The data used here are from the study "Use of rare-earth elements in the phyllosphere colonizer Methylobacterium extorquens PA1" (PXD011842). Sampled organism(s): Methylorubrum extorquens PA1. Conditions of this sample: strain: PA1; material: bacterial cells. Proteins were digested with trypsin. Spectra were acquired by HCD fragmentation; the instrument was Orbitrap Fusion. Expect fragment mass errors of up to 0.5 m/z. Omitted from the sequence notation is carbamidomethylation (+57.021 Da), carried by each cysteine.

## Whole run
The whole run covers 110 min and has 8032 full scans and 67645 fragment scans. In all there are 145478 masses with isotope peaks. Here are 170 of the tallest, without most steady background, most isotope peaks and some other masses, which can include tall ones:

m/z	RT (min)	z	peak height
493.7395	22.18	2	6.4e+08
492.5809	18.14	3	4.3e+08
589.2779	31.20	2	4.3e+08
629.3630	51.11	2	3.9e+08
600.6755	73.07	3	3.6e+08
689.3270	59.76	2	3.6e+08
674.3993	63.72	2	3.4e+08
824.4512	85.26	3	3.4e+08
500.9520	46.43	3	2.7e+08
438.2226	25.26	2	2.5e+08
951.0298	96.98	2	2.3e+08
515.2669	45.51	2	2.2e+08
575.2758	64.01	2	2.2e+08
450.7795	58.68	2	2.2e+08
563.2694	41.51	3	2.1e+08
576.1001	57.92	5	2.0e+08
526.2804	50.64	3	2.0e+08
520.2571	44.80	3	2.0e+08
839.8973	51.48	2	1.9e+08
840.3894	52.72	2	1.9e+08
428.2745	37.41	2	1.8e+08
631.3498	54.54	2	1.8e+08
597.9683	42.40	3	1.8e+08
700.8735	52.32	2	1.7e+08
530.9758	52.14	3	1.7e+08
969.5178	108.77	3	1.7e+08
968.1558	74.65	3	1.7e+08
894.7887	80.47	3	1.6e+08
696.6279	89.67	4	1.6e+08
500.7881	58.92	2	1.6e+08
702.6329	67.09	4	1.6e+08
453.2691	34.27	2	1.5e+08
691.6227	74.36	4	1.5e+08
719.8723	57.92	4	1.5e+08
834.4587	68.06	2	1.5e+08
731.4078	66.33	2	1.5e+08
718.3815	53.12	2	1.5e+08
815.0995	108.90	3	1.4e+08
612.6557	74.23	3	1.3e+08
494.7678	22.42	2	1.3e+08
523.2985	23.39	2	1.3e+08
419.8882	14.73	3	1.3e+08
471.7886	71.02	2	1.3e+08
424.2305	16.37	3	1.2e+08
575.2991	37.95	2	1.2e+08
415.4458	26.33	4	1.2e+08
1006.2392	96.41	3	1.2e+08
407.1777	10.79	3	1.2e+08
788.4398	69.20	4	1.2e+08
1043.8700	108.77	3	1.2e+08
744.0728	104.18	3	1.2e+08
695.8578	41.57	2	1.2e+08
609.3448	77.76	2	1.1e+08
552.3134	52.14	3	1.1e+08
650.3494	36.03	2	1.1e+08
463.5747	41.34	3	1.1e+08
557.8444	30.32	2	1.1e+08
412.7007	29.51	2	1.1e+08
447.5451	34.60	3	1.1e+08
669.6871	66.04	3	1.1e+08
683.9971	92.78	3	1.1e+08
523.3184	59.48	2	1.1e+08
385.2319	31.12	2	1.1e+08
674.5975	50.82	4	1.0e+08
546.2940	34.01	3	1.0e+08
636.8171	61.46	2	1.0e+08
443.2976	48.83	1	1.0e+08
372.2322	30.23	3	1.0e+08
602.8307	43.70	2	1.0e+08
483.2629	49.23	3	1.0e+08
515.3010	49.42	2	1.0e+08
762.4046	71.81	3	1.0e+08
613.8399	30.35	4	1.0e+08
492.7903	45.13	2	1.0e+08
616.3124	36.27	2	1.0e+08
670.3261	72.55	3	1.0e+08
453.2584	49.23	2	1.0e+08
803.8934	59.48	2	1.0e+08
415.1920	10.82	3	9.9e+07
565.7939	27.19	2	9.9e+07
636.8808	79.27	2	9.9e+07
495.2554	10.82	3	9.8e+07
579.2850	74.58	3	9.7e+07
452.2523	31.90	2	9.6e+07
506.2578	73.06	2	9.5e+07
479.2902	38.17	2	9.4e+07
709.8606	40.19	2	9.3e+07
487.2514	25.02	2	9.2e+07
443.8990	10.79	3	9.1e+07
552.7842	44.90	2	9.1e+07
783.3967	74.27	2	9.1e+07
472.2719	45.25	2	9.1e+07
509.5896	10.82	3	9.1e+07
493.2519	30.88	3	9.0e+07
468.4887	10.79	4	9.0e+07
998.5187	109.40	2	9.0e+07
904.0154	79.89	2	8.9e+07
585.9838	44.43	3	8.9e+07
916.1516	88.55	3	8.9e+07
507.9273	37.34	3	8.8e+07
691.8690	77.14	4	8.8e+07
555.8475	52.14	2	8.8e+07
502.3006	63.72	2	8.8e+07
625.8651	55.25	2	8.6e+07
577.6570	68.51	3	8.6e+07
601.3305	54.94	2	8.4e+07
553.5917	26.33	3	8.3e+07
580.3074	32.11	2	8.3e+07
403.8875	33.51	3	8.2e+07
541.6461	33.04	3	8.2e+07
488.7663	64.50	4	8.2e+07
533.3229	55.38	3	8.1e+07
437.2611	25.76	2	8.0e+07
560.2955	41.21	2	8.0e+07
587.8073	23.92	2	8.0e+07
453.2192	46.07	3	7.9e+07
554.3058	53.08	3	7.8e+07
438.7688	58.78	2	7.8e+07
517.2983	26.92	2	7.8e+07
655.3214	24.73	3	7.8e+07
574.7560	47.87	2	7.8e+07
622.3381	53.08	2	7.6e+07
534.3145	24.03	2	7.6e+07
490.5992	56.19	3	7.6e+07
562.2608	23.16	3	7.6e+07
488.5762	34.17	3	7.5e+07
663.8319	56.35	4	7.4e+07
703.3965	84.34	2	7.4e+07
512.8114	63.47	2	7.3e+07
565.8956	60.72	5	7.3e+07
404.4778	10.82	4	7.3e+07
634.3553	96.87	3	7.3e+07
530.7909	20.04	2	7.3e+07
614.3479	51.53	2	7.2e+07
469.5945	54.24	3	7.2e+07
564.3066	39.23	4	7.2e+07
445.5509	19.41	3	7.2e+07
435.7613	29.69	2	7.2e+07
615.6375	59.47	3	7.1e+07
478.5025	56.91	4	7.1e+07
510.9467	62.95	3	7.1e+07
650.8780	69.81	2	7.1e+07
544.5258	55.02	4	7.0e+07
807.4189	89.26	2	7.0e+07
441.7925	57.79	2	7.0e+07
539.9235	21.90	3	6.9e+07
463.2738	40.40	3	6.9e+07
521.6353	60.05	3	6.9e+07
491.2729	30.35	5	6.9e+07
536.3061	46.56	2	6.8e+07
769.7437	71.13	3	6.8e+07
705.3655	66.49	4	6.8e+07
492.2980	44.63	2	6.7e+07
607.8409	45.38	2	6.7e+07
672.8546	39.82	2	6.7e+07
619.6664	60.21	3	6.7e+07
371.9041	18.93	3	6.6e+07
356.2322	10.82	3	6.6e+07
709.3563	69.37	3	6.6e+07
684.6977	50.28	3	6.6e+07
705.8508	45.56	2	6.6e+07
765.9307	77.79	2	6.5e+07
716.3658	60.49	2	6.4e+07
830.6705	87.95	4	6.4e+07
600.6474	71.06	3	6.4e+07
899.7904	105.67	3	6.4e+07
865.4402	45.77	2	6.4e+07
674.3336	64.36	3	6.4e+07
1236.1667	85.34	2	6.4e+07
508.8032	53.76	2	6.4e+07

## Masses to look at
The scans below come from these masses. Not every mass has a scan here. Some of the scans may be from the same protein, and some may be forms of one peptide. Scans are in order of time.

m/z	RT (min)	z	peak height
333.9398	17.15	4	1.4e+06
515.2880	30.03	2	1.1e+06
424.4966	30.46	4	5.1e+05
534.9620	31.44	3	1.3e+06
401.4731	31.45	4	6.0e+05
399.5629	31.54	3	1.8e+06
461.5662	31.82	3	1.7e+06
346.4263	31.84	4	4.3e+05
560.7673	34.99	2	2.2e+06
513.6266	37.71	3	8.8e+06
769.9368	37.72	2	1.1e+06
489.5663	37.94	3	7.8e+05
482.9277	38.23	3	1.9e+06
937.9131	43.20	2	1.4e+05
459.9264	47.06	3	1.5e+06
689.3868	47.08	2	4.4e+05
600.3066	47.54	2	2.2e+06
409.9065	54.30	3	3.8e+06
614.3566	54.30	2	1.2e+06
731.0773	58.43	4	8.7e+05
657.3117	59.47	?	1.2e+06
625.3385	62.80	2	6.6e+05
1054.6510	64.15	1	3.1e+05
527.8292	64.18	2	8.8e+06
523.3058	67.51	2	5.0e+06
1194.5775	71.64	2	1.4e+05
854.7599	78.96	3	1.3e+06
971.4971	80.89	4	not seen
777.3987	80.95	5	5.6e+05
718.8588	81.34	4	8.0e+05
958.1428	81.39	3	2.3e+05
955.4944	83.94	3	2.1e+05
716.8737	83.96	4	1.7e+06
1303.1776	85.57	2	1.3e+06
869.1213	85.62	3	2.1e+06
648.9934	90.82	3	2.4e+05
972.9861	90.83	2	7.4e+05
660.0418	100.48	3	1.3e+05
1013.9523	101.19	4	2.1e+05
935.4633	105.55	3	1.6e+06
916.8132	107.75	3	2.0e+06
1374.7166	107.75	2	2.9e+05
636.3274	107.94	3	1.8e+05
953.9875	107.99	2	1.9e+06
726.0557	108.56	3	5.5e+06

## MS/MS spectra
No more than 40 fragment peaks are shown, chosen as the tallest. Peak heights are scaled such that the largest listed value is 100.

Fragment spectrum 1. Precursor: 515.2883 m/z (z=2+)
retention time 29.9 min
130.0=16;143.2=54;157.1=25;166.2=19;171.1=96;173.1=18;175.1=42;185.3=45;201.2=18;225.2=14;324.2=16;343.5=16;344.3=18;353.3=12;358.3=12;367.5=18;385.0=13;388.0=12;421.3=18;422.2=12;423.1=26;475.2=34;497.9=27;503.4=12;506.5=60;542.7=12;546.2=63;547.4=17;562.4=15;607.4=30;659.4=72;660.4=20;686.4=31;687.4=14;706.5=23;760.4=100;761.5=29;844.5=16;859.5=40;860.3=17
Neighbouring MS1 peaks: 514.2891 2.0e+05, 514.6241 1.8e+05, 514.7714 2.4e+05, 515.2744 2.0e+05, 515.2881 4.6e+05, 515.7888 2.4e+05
Putative peptide: VAVTLANGER
Certainty: almost certain
Other possibilities: none
Peak labels: 143.2: a2; 157.1: y1-18; 171.1: b2; 175.1: y1; 353.3: b4-18; 475.2: y4; 506.5: precursor-18^2+; 546.2: y5; 547.4: y5 isotope; 659.4: y6; 660.4: y6 isotope; 760.4: y7; 761.5: y7 isotope; 859.5: y8

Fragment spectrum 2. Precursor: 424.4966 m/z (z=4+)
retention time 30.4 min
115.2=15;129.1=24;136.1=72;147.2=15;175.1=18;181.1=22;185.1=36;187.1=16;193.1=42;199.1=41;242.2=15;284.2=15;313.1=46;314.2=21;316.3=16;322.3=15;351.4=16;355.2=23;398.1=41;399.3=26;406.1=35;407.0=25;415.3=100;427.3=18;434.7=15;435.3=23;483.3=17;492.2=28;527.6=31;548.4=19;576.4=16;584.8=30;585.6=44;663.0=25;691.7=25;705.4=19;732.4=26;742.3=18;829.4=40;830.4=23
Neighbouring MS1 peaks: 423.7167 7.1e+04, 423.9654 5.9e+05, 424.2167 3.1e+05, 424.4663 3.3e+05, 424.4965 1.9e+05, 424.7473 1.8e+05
Putative peptide: VLTGGVDANALQRPKR
Certainty: almost certain
Other possibilities: none
Peak labels: 175.1: y1; 185.1: a2; 492.2: y8^2+; 527.6: y9^2+; 584.8: y10^2+; 663.0: y12^2+; 691.7: y13^2+; 742.3: y14^2+

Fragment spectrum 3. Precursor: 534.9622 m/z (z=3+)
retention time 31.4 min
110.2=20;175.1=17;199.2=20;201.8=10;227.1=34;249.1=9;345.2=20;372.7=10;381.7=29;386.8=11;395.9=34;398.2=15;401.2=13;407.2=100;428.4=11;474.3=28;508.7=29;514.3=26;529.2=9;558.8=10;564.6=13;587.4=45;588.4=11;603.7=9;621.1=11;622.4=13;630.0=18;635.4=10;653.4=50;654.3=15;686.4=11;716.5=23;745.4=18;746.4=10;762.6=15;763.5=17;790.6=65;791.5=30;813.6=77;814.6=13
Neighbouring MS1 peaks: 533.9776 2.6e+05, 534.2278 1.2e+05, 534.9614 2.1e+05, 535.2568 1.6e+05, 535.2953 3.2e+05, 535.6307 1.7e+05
Putative peptide: RLQPGTHPEIEIGR
Certainty: almost certain
Other possibilities: none
Peak labels: 110.2: imm H; 175.1: y1; 345.2: y3; 386.8: b7-18^2+; 395.9: b7^2+; 407.2: y7^2+; 474.3: y4; 508.7: b9^2+; 529.2: precursor-18^3+; 587.4: y5; 588.4: y5 isotope; 603.7: y11^2+; 630.0: b11^2+; 635.4: b6-18; 653.4: b6; 654.3: b6 isotope; 686.4: b12^2+; 716.5: y6; 790.6: b7; 791.5: b7 isotope; 813.6: y7; 814.6: y7 isotope

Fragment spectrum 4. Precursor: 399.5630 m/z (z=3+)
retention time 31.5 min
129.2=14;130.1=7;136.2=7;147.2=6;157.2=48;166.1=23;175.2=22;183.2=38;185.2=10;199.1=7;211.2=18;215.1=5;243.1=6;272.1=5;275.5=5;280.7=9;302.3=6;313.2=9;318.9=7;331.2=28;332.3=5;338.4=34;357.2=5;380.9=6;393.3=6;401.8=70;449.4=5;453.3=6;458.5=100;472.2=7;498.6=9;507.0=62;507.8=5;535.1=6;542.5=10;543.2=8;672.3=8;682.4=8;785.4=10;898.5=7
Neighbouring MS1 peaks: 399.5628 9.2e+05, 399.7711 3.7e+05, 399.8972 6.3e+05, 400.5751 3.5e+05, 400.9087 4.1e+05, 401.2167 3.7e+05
Putative peptide: LAPLLENDRR
Certainty: almost certain
Other possibilities: none
Peak labels: 157.2: a2 or y1-18; 166.1: y2^2+; 175.2: y1; 185.2: b2; 280.7: y4^2+; 313.2: y2-18; 331.2: y2; 338.4: y8^3+; 401.8: y6^2+; 449.4: y7-18^2+; 458.5: y7^2+; 507.0: y8^2+; 542.5: y9^2+; 543.2: y4-17; 672.3: y5-17; 785.4: y6-17; 898.5: y7-17

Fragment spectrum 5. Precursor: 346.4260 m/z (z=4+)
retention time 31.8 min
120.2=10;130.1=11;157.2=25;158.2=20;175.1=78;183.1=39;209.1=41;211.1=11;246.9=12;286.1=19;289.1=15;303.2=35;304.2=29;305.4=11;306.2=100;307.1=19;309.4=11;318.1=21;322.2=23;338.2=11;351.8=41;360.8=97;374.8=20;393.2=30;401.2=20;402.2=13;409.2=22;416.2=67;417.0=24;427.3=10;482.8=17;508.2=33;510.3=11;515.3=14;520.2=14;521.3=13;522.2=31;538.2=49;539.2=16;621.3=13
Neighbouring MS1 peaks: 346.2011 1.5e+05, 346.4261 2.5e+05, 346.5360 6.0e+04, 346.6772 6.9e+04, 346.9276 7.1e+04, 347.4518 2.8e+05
Putative peptide: EDRHPITDIMR
Certainty: almost certain
Other possibilities: none
Peak labels: 157.2: y1-18; 175.1: y1; 289.1: y2-17; 306.2: y2; 318.1: y5^2+ or b5^2+; 374.8: y6^2+ or b6^2+; 401.2: b3; 482.8: b8^2+ or y8-18^2+; 520.2: b4-18; 538.2: b4

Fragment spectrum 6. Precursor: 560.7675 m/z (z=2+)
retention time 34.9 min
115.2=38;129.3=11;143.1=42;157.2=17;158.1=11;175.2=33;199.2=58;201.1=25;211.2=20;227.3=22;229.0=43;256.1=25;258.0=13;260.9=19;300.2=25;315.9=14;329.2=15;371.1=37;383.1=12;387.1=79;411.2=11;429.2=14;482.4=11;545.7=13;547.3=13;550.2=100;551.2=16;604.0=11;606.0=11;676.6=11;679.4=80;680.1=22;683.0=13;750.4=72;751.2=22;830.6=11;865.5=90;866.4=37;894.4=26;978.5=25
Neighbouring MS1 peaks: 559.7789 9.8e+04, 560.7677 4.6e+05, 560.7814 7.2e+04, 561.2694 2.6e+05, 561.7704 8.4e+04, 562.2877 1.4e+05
Putative peptide: AALDAEYPDR
Certainty: almost certain
Other possibilities: none
Peak labels: 115.2: a2; 143.1: b2; 157.2: y1-18; 175.2: y1; 256.1: b3; 371.1: b4; 387.1: y3; 550.2: y4; 551.2: y4 isotope; 679.4: y5; 750.4: y6; 751.2: y6 isotope; 865.5: y7; 866.4: y7 isotope; 978.5: y8

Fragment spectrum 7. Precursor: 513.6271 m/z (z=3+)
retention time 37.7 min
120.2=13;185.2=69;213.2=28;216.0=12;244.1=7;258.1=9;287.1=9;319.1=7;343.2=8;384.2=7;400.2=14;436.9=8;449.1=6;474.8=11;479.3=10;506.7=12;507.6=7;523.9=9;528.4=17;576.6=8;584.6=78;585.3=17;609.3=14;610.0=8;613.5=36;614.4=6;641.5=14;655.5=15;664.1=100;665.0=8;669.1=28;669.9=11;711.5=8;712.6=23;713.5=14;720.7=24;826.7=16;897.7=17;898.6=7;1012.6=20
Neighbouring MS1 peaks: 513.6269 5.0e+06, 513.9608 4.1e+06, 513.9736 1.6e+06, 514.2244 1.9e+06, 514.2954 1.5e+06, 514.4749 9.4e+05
Relative to scan 2, the neutral mass is about 156.10 Da lighter. Shifted by that mass, divided by the ion's charge: scan 2's y12^2+ to 584.6 (y11^2+ here), y13^2+ to 613.5 (y12^2+ here), y14^2+ to 664.1 (y13^2+ here).
Putative peptide: VLTGGVDANALQRPK
Certainty: almost certain
Other possibilities: none
Peak labels: 185.2: a2; 213.2: b2; 244.1: y2; 400.2: y3; 506.7: b11^2+ or y9^2+; 528.4: y4; 584.6: y11^2+; 613.5: y12^2+; 641.5: y5; 664.1: y13^2+; 711.5: y14-18^2+; 712.6: y6; 720.7: y14^2+; 826.7: y7; 897.7: y8; 898.6: b10; 1012.6: y9

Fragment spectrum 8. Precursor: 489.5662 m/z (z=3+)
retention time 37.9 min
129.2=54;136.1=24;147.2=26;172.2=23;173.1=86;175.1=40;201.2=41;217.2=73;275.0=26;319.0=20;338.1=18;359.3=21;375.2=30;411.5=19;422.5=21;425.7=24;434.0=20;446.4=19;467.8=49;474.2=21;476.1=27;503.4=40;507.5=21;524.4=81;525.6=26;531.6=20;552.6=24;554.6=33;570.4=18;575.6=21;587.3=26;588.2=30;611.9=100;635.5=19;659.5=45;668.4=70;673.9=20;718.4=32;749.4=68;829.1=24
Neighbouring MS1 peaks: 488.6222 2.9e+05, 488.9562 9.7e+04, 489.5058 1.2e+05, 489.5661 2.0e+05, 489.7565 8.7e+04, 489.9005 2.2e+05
Putative peptide: MIDRSDPQWYR
Certainty: almost certain
Other possibilities: none
Peak labels: 136.1: imm Y; 175.1: y1; 217.2: a2; 338.1: y2; 375.2: y5^2+; 476.1: y7^2+; 524.4: y3; 554.6: y8^2+; 611.9: y9^2+; 668.4: y10^2+; 718.4: b6; 749.4: y5

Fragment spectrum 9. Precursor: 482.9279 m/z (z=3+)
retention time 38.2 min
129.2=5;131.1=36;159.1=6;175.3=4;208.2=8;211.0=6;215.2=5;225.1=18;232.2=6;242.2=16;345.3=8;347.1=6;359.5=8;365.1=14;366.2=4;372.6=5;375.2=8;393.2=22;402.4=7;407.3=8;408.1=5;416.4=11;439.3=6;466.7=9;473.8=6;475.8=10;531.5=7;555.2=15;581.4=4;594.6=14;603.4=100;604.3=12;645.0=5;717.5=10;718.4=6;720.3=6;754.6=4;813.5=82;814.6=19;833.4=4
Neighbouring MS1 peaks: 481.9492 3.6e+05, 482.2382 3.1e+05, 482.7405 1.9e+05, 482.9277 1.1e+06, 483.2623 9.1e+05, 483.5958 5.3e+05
Against scan 3, this peptide measures about 156.10 Da lighter. The peaks in common include scan 3's y1, y3, y7, y7^2+ and y11^2+.
Putative peptide: LQPGTHPEIEIGR
Certainty: almost certain
Other possibilities: none
Peak labels: 175.3: y1; 215.2: y2-17; 225.1: b2-17; 232.2: y2; 242.2: b2; 345.3: y3; 407.3: y7^2+; 466.7: y8-18^2+; 475.8: y8^2+; 555.2: y10^2+; 594.6: y11-18^2+; 603.4: y11^2+; 813.5: y7; 814.6: y7 isotope

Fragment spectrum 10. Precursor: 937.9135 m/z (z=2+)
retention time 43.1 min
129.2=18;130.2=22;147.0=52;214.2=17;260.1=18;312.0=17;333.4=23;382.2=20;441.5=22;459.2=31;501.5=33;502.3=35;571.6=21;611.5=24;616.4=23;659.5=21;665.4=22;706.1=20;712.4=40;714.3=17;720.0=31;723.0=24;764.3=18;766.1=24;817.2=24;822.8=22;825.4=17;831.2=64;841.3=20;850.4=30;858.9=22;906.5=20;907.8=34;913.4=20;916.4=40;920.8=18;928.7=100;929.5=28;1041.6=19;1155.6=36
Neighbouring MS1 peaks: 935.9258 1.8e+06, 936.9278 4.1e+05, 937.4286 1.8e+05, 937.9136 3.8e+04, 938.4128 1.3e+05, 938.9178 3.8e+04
Putative peptide: (+43.01)-DGTNCENLSETHDVIK
Certainty: more likely than not
Other possibilities: none
Peak labels: 129.2: y1-18; 130.2: y1-17; 147.0: y1; 260.1: y2; 611.5: y5; 712.4: y6; 720.0: b6; 723.0: y12^2+; 817.2: b7-17; 841.3: y7; 858.9: y15^2+; 1041.6: y9; 1155.6: y10

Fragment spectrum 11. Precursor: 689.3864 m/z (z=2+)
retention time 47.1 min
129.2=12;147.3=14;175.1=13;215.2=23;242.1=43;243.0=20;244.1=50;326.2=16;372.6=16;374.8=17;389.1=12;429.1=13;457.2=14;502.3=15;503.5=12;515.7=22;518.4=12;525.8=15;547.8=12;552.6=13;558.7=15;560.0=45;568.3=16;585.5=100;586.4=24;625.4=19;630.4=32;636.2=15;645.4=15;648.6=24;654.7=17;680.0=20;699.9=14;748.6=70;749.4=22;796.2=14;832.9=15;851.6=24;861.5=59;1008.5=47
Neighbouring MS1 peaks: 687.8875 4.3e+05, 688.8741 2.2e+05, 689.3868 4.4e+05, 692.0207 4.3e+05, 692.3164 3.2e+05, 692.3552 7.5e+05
Putative peptide: GAIQFLYPANRK
Certainty: almost certain
Other possibilities: none
Peak labels: 129.2: b2; 147.3: y1; 242.1: b3; 374.8: y6^2+; 568.3: y5-17; 585.5: y5; 586.4: y5 isotope; 625.4: y10^2+; 630.4: b6; 748.6: y6; 749.4: y6 isotope; 861.5: y7; 1008.5: y8

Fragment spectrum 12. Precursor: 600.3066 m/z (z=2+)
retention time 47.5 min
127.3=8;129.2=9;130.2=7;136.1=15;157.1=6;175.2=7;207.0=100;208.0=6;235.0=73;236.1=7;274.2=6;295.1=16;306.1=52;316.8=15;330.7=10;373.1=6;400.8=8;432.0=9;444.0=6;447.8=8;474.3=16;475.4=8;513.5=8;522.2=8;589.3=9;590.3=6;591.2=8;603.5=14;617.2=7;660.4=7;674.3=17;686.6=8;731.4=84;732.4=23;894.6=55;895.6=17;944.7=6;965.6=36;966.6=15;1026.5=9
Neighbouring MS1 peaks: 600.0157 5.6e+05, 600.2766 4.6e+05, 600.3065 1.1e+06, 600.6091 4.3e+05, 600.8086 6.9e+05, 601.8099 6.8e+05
Putative peptide: SFAYGAETVVR
Certainty: almost certain
Other possibilities: none
Peak labels: 136.1: imm Y; 157.1: y1-18; 175.2: y1; 207.0: a2; 235.0: b2; 274.2: y2; 306.1: b3; 373.1: y3; 447.8: y8^2+; 474.3: y4; 591.2: precursor-18^2+; 603.5: y5; 674.3: y6; 731.4: y7; 732.4: y7 isotope; 894.6: y8; 895.6: y8 isotope; 965.6: y9; 966.6: y9 isotope

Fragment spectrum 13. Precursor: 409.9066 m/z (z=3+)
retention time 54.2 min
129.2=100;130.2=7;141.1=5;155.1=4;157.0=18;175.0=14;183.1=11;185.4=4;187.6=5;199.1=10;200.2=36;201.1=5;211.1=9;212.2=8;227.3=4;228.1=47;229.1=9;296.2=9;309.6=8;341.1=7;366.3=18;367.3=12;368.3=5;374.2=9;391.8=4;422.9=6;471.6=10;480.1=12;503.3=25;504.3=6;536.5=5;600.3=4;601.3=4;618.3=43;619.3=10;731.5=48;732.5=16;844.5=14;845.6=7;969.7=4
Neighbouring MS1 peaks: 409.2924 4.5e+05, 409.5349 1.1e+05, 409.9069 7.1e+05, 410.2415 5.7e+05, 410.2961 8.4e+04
Putative peptide: GVLNILDEAKR
Certainty: almost certain
Other possibilities: none
Peak labels: 129.2: a2; 157.0: b2; 175.0: y1; 187.6: y3^2+; 309.6: y5^2+; 366.3: y6^2+ or b4-18; 374.2: y3; 422.9: y7^2+; 480.1: y8^2+; 503.3: y4; 504.3: y4 isotope; 536.5: y9^2+; 600.3: y5-18; 601.3: y5-17; 618.3: y5; 619.3: y5 isotope; 731.5: y6; 732.5: y6 isotope; 844.5: y7; 845.6: y7 isotope

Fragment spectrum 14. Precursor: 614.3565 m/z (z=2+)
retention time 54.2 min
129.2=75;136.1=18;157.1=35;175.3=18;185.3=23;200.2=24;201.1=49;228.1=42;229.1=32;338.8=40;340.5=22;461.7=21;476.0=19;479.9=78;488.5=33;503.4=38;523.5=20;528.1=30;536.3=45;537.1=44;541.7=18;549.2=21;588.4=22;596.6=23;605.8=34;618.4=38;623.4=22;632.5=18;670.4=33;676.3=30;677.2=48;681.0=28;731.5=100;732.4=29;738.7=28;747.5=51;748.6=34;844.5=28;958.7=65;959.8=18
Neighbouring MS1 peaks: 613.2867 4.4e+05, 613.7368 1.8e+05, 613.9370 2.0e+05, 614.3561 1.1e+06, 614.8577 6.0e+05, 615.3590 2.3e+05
The same neutral mass as scan 13, in a different charge state and at about the same time. The peaks in common include scan 13's b2, y1, y4, y5, y6, y7, y8^2+ and y9^2+.
Putative peptide: GVLNILDEAKR
Certainty: almost certain
Other possibilities: none
Peak labels: 129.2: a2; 157.1: b2; 175.3: y1; 479.9: y8^2+; 503.4: y4; 536.3: y9^2+; 605.8: precursor-18^2+; 618.4: y5; 731.5: y6; 732.4: y6 isotope; 844.5: y7; 958.7: y8; 959.8: y8 isotope

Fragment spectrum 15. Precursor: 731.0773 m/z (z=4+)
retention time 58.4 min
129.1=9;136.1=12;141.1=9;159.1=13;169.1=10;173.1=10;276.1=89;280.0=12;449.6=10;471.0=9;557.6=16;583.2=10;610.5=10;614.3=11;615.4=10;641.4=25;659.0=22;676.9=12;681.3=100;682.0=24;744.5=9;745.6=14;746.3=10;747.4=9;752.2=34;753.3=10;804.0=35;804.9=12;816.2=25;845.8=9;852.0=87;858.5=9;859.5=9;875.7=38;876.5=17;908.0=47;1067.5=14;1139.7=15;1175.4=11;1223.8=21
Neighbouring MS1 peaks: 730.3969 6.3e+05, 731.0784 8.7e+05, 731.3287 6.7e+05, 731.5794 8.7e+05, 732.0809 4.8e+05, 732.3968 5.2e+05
Putative peptide: EAPAGSPERDFYVWSDTDEKYSDTR
Certainty: almost certain
Other possibilities: none
Peak labels: 136.1: imm Y; 159.1: imm W; 173.1: a2; 276.1: y2; 610.5: b7; 641.4: y5; 659.0: y11^2+; 752.2: y12^2+; 852.0: y21^3+; 875.7: y22^3+; 908.0: y23^3+; 1139.7: b11-18

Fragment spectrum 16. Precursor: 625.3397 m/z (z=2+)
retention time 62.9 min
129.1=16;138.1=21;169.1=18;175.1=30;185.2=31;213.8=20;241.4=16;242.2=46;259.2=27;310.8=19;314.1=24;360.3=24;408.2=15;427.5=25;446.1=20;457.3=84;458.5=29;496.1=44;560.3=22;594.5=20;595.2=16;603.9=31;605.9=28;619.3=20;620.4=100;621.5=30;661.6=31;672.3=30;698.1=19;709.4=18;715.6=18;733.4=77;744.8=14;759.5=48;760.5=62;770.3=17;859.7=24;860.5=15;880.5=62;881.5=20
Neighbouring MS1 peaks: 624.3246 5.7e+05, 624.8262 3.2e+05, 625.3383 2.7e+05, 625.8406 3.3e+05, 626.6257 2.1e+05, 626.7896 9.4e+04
Relative to scan 11, the neutral mass is about 128.09 Da lighter. The peaks in common include that scan's b2 and b3. Moved by the same mass, divided by the ion's charge: that scan's y5 to 457.3 (y4 here), y6 to 620.4 (y5 here), y6^2+ to 310.8 (y5^2+ here), y7 to 733.4 (y6 here), y8 to 880.5 (y7 here).
Putative peptide: GAIQFLYPANR
Certainty: almost certain
Other possibilities: none
Peak labels: 129.1: b2; 175.1: y1; 242.2: b3; 310.8: y5^2+; 360.3: y3; 457.3: y4; 620.4: y5; 621.5: y5 isotope; 733.4: y6; 880.5: y7; 881.5: y7 isotope

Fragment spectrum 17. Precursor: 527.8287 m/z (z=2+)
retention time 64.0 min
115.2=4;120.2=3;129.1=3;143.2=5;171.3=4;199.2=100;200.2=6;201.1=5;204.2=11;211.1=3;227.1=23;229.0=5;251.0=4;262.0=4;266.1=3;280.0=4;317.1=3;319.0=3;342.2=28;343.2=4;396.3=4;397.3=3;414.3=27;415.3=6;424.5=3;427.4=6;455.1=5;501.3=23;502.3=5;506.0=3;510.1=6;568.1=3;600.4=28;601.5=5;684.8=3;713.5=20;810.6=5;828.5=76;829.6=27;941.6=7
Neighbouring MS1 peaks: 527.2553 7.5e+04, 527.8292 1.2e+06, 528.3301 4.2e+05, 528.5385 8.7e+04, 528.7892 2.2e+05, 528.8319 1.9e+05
Putative peptide: IIDIVSPIGK
Certainty: almost certain
Other possibilities: none
Peak labels: 129.1: y1-18; 199.2: a2; 204.2: y2; 227.1: b2; 342.2: b3; 396.3: y4-18; 414.3: y4; 415.3: y4 isotope; 427.4: a4; 501.3: y5; 502.3: y5 isotope; 600.4: y6; 601.5: y6 isotope; 713.5: y7; 810.6: y8-18; 828.5: y8; 829.6: y8 isotope; 941.6: y9

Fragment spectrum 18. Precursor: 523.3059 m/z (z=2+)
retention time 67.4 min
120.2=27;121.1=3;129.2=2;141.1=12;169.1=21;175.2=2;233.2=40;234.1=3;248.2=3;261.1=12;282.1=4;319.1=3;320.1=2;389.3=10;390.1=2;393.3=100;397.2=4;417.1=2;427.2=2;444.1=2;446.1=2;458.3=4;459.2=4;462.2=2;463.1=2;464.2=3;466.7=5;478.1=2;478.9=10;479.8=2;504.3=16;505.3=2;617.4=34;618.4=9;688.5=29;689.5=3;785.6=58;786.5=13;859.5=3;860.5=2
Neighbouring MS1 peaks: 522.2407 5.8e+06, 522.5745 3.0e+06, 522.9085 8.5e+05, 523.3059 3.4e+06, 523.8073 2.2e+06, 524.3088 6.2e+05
Putative peptide: IFPAIDITR
Certainty: almost certain
Other possibilities: none
Peak labels: 120.2: imm F; 175.2: y1; 233.2: a2; 261.1: b2; 389.3: y3; 390.1: y3 isotope; 393.3: y7^2+; 504.3: y4; 505.3: y4 isotope; 617.4: y5; 618.4: y5 isotope; 688.5: y6; 689.5: y6 isotope; 785.6: y7; 786.5: y7 isotope

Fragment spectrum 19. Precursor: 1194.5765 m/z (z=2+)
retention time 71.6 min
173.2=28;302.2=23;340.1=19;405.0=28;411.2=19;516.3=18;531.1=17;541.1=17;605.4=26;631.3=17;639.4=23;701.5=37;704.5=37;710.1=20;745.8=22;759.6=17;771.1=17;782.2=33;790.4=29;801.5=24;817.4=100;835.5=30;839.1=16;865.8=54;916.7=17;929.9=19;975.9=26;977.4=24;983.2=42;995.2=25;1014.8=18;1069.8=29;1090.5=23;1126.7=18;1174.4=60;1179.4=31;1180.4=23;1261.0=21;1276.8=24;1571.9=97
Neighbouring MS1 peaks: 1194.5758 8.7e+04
Putative peptide: SHDSNYLPGPDDIYISPTQIR
Certainty: highly likely
Other possibilities: none
Peak labels: 340.1: b3; 541.1: b5; 701.5: y6; 704.5: b6; 817.4: b7; 977.4: y8; 1090.5: y9; 1571.9: y14

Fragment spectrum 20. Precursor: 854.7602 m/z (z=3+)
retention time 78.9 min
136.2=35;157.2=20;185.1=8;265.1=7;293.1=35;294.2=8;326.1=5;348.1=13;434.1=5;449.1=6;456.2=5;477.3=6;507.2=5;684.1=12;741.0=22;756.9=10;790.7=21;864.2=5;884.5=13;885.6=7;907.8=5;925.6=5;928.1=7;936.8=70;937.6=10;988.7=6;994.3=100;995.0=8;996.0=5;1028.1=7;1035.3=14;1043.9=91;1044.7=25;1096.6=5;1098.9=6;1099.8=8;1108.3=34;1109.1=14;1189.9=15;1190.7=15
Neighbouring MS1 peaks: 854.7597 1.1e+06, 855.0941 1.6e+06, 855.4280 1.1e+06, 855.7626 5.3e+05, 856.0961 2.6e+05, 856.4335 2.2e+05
Putative peptide: ALYEVDYEVNNRPDWIEIPAR
Certainty: almost certain
Other possibilities: none
Peak labels: 136.2: imm Y; 157.2: a2 or y1-18; 185.1: b2; 293.1: y5^2+; 326.1: y3-17; 348.1: b3; 449.1: a4; 456.2: y4; 477.3: b4; 684.1: y11^2+; 741.0: y12^2+; 790.7: y13^2+; 884.5: y7; 885.6: y7 isotope; 936.8: y15^2+; 994.3: y16^2+; 1043.9: y17^2+; 1096.6: y9; 1098.9: y18-18^2+; 1108.3: y18^2+; 1189.9: y19^2+

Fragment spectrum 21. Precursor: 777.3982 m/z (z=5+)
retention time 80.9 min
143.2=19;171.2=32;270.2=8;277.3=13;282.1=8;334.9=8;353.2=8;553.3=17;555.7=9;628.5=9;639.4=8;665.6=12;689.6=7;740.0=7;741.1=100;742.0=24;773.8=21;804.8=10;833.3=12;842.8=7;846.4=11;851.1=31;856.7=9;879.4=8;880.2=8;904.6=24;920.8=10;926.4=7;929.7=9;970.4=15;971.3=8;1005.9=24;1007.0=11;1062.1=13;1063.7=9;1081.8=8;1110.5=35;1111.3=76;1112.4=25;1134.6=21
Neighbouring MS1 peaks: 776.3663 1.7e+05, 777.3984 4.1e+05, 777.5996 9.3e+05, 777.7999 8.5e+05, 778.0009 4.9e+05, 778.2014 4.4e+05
Putative peptide: VAVTLANGERQDYFVPLAVEEGREDETLLDHAVAR
Certainty: highly likely
Other possibilities: none
Peak labels: 143.2: a2; 171.2: b2; 270.2: b3; 277.3: y5^2+; 334.9: y6^2+; 353.2: b4-18; 553.3: y5; 741.1: y20^3+; 920.8: b25^3+ or y16^2+; 970.4: y17^2+; 1005.9: y18^2+; 1062.1: y19^2+; 1110.5: y20^2+ or y29^3+

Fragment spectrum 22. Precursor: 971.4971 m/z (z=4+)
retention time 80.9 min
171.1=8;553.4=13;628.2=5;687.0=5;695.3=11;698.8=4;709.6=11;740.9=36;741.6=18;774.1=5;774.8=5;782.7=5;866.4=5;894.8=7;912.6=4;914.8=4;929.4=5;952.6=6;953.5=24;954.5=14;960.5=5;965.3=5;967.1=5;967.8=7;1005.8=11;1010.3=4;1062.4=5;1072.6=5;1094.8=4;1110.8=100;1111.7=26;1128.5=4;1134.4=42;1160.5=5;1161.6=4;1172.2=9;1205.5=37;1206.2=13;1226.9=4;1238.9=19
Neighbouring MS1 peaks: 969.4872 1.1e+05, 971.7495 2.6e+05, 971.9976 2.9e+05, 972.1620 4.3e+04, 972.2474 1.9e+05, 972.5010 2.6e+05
The same neutral mass as scan 21, in a different charge state and at about the same time. The peaks in common include scan 21's b2, y5, y18^2+, y19^2+ and y20^3+.
Putative peptide: VAVTLANGERQDYFVPLAVEEGREDETLLDHAVAR
Certainty: highly likely
Other possibilities: none
Peak labels: 171.1: b2; 553.4: y5; 709.6: b13^2+ or b8-17; 740.9: y20^3+; 894.8: y8; 967.1: precursor-18^4+; 1005.8: y18^2+; 1010.3: y26^3+; 1062.4: y19^2+; 1110.8: y20^2+; 1160.5: y21^2+; 1205.5: y32^3+

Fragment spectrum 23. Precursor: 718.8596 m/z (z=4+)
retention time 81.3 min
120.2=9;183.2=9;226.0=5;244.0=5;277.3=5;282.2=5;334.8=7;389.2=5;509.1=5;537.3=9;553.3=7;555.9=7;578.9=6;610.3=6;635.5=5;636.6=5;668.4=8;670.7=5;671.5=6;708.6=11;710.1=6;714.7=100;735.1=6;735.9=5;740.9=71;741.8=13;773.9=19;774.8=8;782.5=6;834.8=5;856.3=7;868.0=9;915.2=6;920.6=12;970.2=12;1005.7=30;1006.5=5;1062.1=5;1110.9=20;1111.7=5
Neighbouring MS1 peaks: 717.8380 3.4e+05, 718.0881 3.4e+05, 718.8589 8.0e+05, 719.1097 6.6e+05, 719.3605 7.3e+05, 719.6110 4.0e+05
Compared with scan 21, this peptide measures about 1010.55 Da lighter. Shared peaks include that scan's y5, y5^2+, y6^2+, y17^2+, y18^2+, y19^2+ and y20^3+.
Putative peptide: QDYFVPLAVEEGREDETLLDHAVAR
Certainty: almost certain
Other possibilities: none
Peak labels: 120.2: imm F; 226.0: b2-18; 244.0: b2; 277.3: y5^2+; 334.8: y6^2+; 389.2: b3-18; 509.1: y13^3+; 537.3: b4-17; 553.3: y5; 668.4: y6; 708.6: y19^3+; 714.7: precursor-18^4+; 740.9: y20^3+; 773.9: y21^3+; 782.5: y14-18^2+; 920.6: y16^2+; 970.2: y17^2+; 1005.7: y18^2+; 1062.1: y19^2+; 1110.9: y20^2+

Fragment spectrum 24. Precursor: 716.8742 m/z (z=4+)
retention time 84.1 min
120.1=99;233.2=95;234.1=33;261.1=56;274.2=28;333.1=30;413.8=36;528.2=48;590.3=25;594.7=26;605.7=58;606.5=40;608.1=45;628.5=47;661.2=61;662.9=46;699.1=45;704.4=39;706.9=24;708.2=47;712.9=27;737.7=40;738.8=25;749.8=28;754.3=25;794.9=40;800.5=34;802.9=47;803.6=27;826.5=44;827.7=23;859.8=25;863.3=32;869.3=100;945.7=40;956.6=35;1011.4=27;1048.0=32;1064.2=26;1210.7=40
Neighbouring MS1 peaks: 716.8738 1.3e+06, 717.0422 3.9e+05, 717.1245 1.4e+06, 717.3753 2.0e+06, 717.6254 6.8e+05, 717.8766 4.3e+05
Putative peptide: FLTEQAHFANTPALLGVVEHVAADGTR
Certainty: highly likely
Other possibilities: none
Peak labels: 120.1: imm F; 233.2: a2; 261.1: b2; 333.1: y3; 590.3: y6; 749.8: y22^3+; 754.3: y15^2+; 802.9: y16^2+; 826.5: y8; 1210.7: y12

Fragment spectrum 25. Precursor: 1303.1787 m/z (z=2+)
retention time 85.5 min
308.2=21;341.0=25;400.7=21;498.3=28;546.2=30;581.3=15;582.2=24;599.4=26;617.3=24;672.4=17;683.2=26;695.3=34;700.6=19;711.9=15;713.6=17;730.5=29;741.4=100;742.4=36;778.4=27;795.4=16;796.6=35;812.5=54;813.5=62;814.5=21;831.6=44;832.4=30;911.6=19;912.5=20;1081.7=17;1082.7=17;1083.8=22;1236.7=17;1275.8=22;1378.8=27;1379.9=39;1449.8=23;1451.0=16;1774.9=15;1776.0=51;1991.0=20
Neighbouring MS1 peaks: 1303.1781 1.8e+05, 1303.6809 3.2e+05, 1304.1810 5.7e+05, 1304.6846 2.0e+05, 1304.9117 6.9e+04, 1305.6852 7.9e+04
Putative peptide: TSQNDALTPVEAPAEAVVAPADLVAR
Certainty: highly likely
Other possibilities: none
Peak labels: 546.2: b5; 599.4: b6-18; 617.3: b6; 730.5: b7; 741.4: y7; 742.4: y7 isotope; 812.5: y8; 813.5: b8-18; 814.5: b8-18 isotope; 831.6: b8; 832.4: b8 isotope; 911.6: y9; 1081.7: y11; 1378.8: y14; 1449.8: y15; 1451.0: y15 isotope; 1774.9: y18; 1776.0: b18-18

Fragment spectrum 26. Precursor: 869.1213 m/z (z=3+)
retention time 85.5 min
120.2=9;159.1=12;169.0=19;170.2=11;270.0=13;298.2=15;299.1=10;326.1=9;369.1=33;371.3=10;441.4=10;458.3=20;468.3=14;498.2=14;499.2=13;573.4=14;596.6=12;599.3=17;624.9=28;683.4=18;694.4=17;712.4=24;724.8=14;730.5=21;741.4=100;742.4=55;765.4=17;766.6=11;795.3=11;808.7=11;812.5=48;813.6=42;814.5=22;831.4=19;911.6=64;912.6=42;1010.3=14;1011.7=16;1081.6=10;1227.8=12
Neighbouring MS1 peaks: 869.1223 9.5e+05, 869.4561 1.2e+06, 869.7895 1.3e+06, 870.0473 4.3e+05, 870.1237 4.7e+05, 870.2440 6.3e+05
The same neutral mass as scan 25, in a different charge state and at about the same time. The peaks in common include scan 25's b7, b8, y7, y8, y9 and y11.
Putative peptide: TSQNDALTPVEAPAEAVVAPADLVAR
Certainty: highly likely
Other possibilities: none
Peak labels: 159.1: b3^2+; 371.3: y7^2+; 458.3: y4; 573.4: y5; 599.3: b6-18; 712.4: b7-18; 730.5: b7; 741.4: y7; 742.4: y7 isotope; 812.5: y8; 831.4: b8; 911.6: y9; 912.6: y9 isotope; 1081.6: y11

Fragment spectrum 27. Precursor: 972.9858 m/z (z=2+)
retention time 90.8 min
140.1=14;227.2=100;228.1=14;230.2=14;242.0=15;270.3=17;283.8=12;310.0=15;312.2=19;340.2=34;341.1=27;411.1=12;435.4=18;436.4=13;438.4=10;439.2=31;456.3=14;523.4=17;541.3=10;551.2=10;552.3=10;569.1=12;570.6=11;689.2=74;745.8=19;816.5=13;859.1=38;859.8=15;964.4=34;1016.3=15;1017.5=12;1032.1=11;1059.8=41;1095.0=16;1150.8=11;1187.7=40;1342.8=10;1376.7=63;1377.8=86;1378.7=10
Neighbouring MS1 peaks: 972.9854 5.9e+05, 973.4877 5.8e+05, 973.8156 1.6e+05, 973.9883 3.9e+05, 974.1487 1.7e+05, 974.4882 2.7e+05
Putative peptide: QTPEIPEGCQWAIFLR
Certainty: highly likely
Other possibilities: none
Peak labels: 230.2: b2; 270.3: y2-18; 310.0: b3-17; 435.4: y3; 438.4: b4-18; 439.2: b4-17; 456.3: b4; 541.3: a5; 551.2: b5-18; 552.3: b5-17; 569.1: b5; 689.2: y11^2+; 745.8: y12^2+; 964.4: precursor-18^2+; 1150.8: y9; 1376.7: y11

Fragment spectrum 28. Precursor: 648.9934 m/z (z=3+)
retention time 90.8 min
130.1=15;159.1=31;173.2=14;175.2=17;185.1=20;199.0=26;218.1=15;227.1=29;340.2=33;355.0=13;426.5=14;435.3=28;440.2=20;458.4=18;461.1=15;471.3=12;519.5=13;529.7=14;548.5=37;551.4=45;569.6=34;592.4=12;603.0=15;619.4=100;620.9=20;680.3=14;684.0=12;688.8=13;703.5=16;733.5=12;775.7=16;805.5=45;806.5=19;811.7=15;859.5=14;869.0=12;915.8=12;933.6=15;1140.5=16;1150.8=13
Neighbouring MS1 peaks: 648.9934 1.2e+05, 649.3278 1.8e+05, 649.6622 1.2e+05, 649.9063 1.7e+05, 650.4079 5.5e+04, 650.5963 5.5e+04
Putative peptide: QTPEIPEGCQWAIFLR
Certainty: almost certain
Other possibilities: none
Peak labels: 159.1: imm W; 175.2: y1; 435.3: y3; 548.5: y4; 551.4: b5-18; 619.4: y5; 688.8: y11^2+; 805.5: y6; 806.5: y6 isotope; 933.6: y7; 1140.5: b10

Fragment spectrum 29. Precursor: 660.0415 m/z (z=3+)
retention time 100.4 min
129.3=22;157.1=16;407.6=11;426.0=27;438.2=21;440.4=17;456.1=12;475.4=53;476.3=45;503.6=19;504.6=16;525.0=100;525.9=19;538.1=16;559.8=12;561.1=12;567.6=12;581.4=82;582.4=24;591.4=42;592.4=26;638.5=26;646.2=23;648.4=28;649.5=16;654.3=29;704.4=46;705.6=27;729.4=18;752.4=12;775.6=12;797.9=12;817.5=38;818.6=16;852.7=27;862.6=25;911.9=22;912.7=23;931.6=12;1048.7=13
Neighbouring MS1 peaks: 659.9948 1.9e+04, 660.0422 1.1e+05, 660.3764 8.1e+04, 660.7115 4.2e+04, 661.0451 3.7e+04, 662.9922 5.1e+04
Putative peptide: (+43.01)-LVEHGRDVVILLDSITR
Certainty: highly likely
Other possibilities: none
Peak labels: 157.1: b1; 426.0: b7^2+ or b11^3+; 475.4: b8^2+; 525.0: b9^2+; 581.4: b10^2+; 591.4: y5; 654.3: precursor-18^3+; 704.4: y6; 705.6: y6 isotope; 752.4: b13^2+; 797.9: y14^2+; 817.5: y7; 818.6: y7 isotope; 911.9: y16^2+; 1048.7: b9

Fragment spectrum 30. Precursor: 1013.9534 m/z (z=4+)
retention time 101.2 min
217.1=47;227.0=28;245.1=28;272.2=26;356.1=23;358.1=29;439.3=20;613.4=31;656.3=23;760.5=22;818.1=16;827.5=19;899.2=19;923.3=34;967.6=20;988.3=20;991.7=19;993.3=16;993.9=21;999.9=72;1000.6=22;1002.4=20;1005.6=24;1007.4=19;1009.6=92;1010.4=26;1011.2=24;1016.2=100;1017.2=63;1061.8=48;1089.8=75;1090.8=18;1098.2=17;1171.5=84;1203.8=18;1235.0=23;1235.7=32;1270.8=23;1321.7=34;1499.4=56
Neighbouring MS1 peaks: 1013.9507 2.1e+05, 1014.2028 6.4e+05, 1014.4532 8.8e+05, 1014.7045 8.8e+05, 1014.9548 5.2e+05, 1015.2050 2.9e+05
Putative peptide: MLLAEANQWPEETAQYFGEGDECHMAFHFPLMPR
Certainty: highly likely
Other possibilities: none
Peak labels: 217.1: a2; 227.0: b2-18; 245.1: b2; 272.2: y2; 358.1: b3; 613.4: y5; 760.5: y6; 923.3: y15^2+; 999.9: y25^3+; 1007.4: y17-17^2+ or y17-18^2+; 1009.6: precursor-18^4+; 1016.2: y17^2+; 1061.8: y26^3+; 1089.8: y18^2+; 1235.0: y20^2+; 1270.8: y21^2+

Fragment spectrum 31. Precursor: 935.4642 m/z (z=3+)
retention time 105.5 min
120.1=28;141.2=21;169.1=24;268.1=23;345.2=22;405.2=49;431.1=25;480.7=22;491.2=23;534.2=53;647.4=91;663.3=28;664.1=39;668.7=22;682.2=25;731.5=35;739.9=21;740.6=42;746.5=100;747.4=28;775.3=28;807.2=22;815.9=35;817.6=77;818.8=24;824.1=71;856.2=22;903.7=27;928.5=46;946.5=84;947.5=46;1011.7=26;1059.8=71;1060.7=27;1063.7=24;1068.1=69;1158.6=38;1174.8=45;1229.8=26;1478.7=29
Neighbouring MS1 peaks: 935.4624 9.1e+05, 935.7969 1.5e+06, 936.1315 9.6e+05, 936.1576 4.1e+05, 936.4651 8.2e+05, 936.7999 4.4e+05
Putative peptide: FYSHQPDLNFDNPAVLEAVIEVMR
Certainty: almost certain
Other possibilities: none
Peak labels: 120.1: imm F; 405.2: y3; 534.2: y4; 647.4: y5; 663.3: b5; 664.1: y12^2+; 739.9: b12^2+; 746.5: y6; 747.4: y6 isotope; 817.6: y7; 818.8: y7 isotope; 824.1: b14^2+; 928.5: y8-18; 946.5: y8; 947.5: y8 isotope; 1059.8: y9; 1060.7: y9 isotope; 1158.6: y10; 1229.8: y11; 1478.7: b12

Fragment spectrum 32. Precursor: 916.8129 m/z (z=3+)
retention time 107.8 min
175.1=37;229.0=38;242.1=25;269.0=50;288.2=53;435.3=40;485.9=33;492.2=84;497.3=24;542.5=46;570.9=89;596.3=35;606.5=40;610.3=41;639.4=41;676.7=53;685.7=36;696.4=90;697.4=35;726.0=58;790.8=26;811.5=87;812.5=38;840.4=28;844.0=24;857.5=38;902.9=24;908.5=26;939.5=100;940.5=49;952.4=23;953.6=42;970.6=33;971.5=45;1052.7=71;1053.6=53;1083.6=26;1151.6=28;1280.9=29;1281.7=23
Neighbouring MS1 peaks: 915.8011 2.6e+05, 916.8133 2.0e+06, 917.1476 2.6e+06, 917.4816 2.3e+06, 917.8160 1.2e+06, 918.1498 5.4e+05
Putative peptide: QLAANETEIIGAGTVEVLQDGFGFLR
Certainty: almost certain
Other possibilities: none
Peak labels: 175.1: y1; 242.1: b2; 288.2: y2; 435.3: y3; 492.2: y4; 610.3: b6-17; 639.4: y5; 685.7: b14^2+; 696.4: y6; 697.4: y6 isotope; 726.0: b15-18^2+; 790.8: b16-18^2+ or b16-17^2+; 811.5: y7; 812.5: y7 isotope; 857.5: b8; 939.5: y8; 940.5: y8 isotope; 952.4: b9-18; 970.6: b9; 1052.7: y9; 1053.6: y9 isotope; 1083.6: b10; 1151.6: y10; 1280.9: y11; 1281.7: y11 isotope

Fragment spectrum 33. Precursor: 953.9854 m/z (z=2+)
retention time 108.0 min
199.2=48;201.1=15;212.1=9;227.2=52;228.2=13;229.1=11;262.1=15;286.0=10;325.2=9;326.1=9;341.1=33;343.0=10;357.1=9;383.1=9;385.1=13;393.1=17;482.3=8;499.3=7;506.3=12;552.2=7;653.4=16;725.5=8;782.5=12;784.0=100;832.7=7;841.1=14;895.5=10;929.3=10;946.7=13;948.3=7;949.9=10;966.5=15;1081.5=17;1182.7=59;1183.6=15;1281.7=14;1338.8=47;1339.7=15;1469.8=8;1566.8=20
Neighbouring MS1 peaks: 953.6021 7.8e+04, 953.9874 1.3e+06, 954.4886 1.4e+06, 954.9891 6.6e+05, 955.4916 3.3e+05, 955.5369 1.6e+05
Putative peptide: ILNPMGVTDAIEFLMDK
Certainty: almost certain
Other possibilities: none
Peak labels: 199.2: a2; 227.2: b2; 262.1: y2; 341.1: b3; 393.1: y3; 506.3: y4; 552.2: b5-17; 653.4: y5; 725.5: b7; 782.5: y6; 784.0: y14^2+; 841.1: y15^2+; 895.5: y7; 948.3: y8-18; 966.5: y8; 1081.5: y9; 1182.7: y10; 1183.6: y10 isotope; 1281.7: y11; 1338.8: y12; 1339.7: y12 isotope; 1469.8: y13; 1566.8: y14

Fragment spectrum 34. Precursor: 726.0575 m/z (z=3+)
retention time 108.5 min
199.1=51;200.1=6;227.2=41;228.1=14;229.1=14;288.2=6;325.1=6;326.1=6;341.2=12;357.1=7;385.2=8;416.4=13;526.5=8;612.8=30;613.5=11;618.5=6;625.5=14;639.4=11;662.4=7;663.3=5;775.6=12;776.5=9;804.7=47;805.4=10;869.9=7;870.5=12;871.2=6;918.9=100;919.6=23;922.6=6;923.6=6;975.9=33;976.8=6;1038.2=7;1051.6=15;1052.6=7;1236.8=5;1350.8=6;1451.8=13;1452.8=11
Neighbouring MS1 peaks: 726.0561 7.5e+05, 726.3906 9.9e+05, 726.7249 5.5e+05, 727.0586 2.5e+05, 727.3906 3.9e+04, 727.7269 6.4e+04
Against scan 33, this peptide measures about 269.19 Da heavier. Shared peaks include scan 33's b2 and b3. Moved by the same mass: that scan's y3 to 662.4 (y5 here), y4 to 775.6 (y6 here), y5 to 922.6 (y7 here), y6 to 1051.6 (y8 here), y9 to 1350.8 (y11 here).
Putative peptide: ILNPMGVTDAIEFLMDKLR
Certainty: almost certain
Other possibilities: none
Peak labels: 199.1: a2; 227.2: b2; 288.2: y2; 341.2: b3; 416.4: y3; 526.5: y8^2+; 612.8: y16^3+; 618.5: y10^2+; 662.4: y5; 775.6: y6; 804.7: y14^2+; 869.9: y15^2+; 918.9: y16^2+; 922.6: y7; 975.9: y17^2+; 1051.6: y8; 1052.6: y8 isotope; 1236.8: b12-18; 1350.8: y11; 1451.8: y12; 1452.8: y12 isotope

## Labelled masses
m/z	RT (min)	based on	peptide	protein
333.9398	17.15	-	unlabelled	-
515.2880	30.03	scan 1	VAVTLANGER	treS
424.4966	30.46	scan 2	VLTGGVDANALQRPKR	rho
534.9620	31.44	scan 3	RLQPGTHPEIEIGR	treS
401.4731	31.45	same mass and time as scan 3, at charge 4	RLQPGTHPEIEIGR	treS
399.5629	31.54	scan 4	LAPLLENDRR	treS
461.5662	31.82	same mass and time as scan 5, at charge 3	EDRHPITDIMR	treS
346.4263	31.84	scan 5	EDRHPITDIMR	treS
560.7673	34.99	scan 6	AALDAEYPDR	treS
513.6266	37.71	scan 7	VLTGGVDANALQRPK	rho
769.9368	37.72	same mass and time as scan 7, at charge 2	VLTGGVDANALQRPK	rho
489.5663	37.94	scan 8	MIDRSDPQWYR	treS
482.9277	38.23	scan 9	LQPGTHPEIEIGR	treS
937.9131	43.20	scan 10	(+43.01)-DGTNCENLSETHDVIK (uncertain)	treS, if the peptide is right
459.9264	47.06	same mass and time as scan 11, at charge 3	GAIQFLYPANRK	treS
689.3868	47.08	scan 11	GAIQFLYPANRK	treS
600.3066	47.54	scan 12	SFAYGAETVVR	treS
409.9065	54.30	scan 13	GVLNILDEAKR	treS
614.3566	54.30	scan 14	GVLNILDEAKR	treS
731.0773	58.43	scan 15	EAPAGSPERDFYVWSDTDEKYSDTR	treS
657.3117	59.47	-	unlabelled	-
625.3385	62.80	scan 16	GAIQFLYPANR	treS
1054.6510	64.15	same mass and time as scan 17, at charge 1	IIDIVSPIGK	rho
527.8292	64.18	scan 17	IIDIVSPIGK	rho
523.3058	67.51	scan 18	IFPAIDITR	rho
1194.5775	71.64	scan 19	SHDSNYLPGPDDIYISPTQIR	rho
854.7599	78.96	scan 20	ALYEVDYEVNNRPDWIEIPAR	treS
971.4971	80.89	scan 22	VAVTLANGERQDYFVPLAVEEGREDETLLDHAVAR	treS
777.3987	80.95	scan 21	VAVTLANGERQDYFVPLAVEEGREDETLLDHAVAR	treS
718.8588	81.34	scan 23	QDYFVPLAVEEGREDETLLDHAVAR	treS
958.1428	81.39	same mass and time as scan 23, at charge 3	QDYFVPLAVEEGREDETLLDHAVAR	treS
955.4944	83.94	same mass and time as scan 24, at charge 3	FLTEQAHFANTPALLGVVEHVAADGTR	treS
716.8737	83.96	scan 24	FLTEQAHFANTPALLGVVEHVAADGTR	treS
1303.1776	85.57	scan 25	TSQNDALTPVEAPAEAVVAPADLVAR	rho
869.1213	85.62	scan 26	TSQNDALTPVEAPAEAVVAPADLVAR	rho
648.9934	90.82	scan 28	QTPEIPEGCQWAIFLR	treS
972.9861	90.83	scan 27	QTPEIPEGCQWAIFLR	treS
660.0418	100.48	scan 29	(+43.01)-LVEHGRDVVILLDSITR	rho
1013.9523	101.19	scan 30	MLLAEANQWPEETAQYFGEGDECHMAFHFPLMPR	treS
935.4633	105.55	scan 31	FYSHQPDLNFDNPAVLEAVIEVMR	treS
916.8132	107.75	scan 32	QLAANETEIIGAGTVEVLQDGFGFLR	rho
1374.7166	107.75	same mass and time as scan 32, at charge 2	QLAANETEIIGAGTVEVLQDGFGFLR	rho
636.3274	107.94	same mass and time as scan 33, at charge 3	ILNPMGVTDAIEFLMDK	rho
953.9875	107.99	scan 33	ILNPMGVTDAIEFLMDK	rho
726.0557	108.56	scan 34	ILNPMGVTDAIEFLMDKLR	rho

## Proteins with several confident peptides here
- Scans 1, 3, 4, 5, 6, 8, 9, 11, 12, 13, 14, 15, 16, 20, 21, 22, 23, 24, 27, 28, 30 and 31: 19 peptides of Maltokinase (treS, A0A1S1P8L9, Methylorubrum extorquens). These scans cover residues 1-11, 120-144, 169-192, 233-276, 284-310, 348-357, 464-475, 629-663, 747-787, 981-991 and 1052-1083 of its 1088 residues. Scan 10 may belong here too.
- Scans 2, 7, 17, 18, 19, 25, 26, 29, 32, 33 and 34: 10 peptides of Transcription termination factor Rho (rho, A0A2N9AUW6, Methylorubrum extorquens). These scans cover residues 42-67, 110-156, 230-239, 322-338, 353-368, 423-431 and 455-473 of its 487 residues.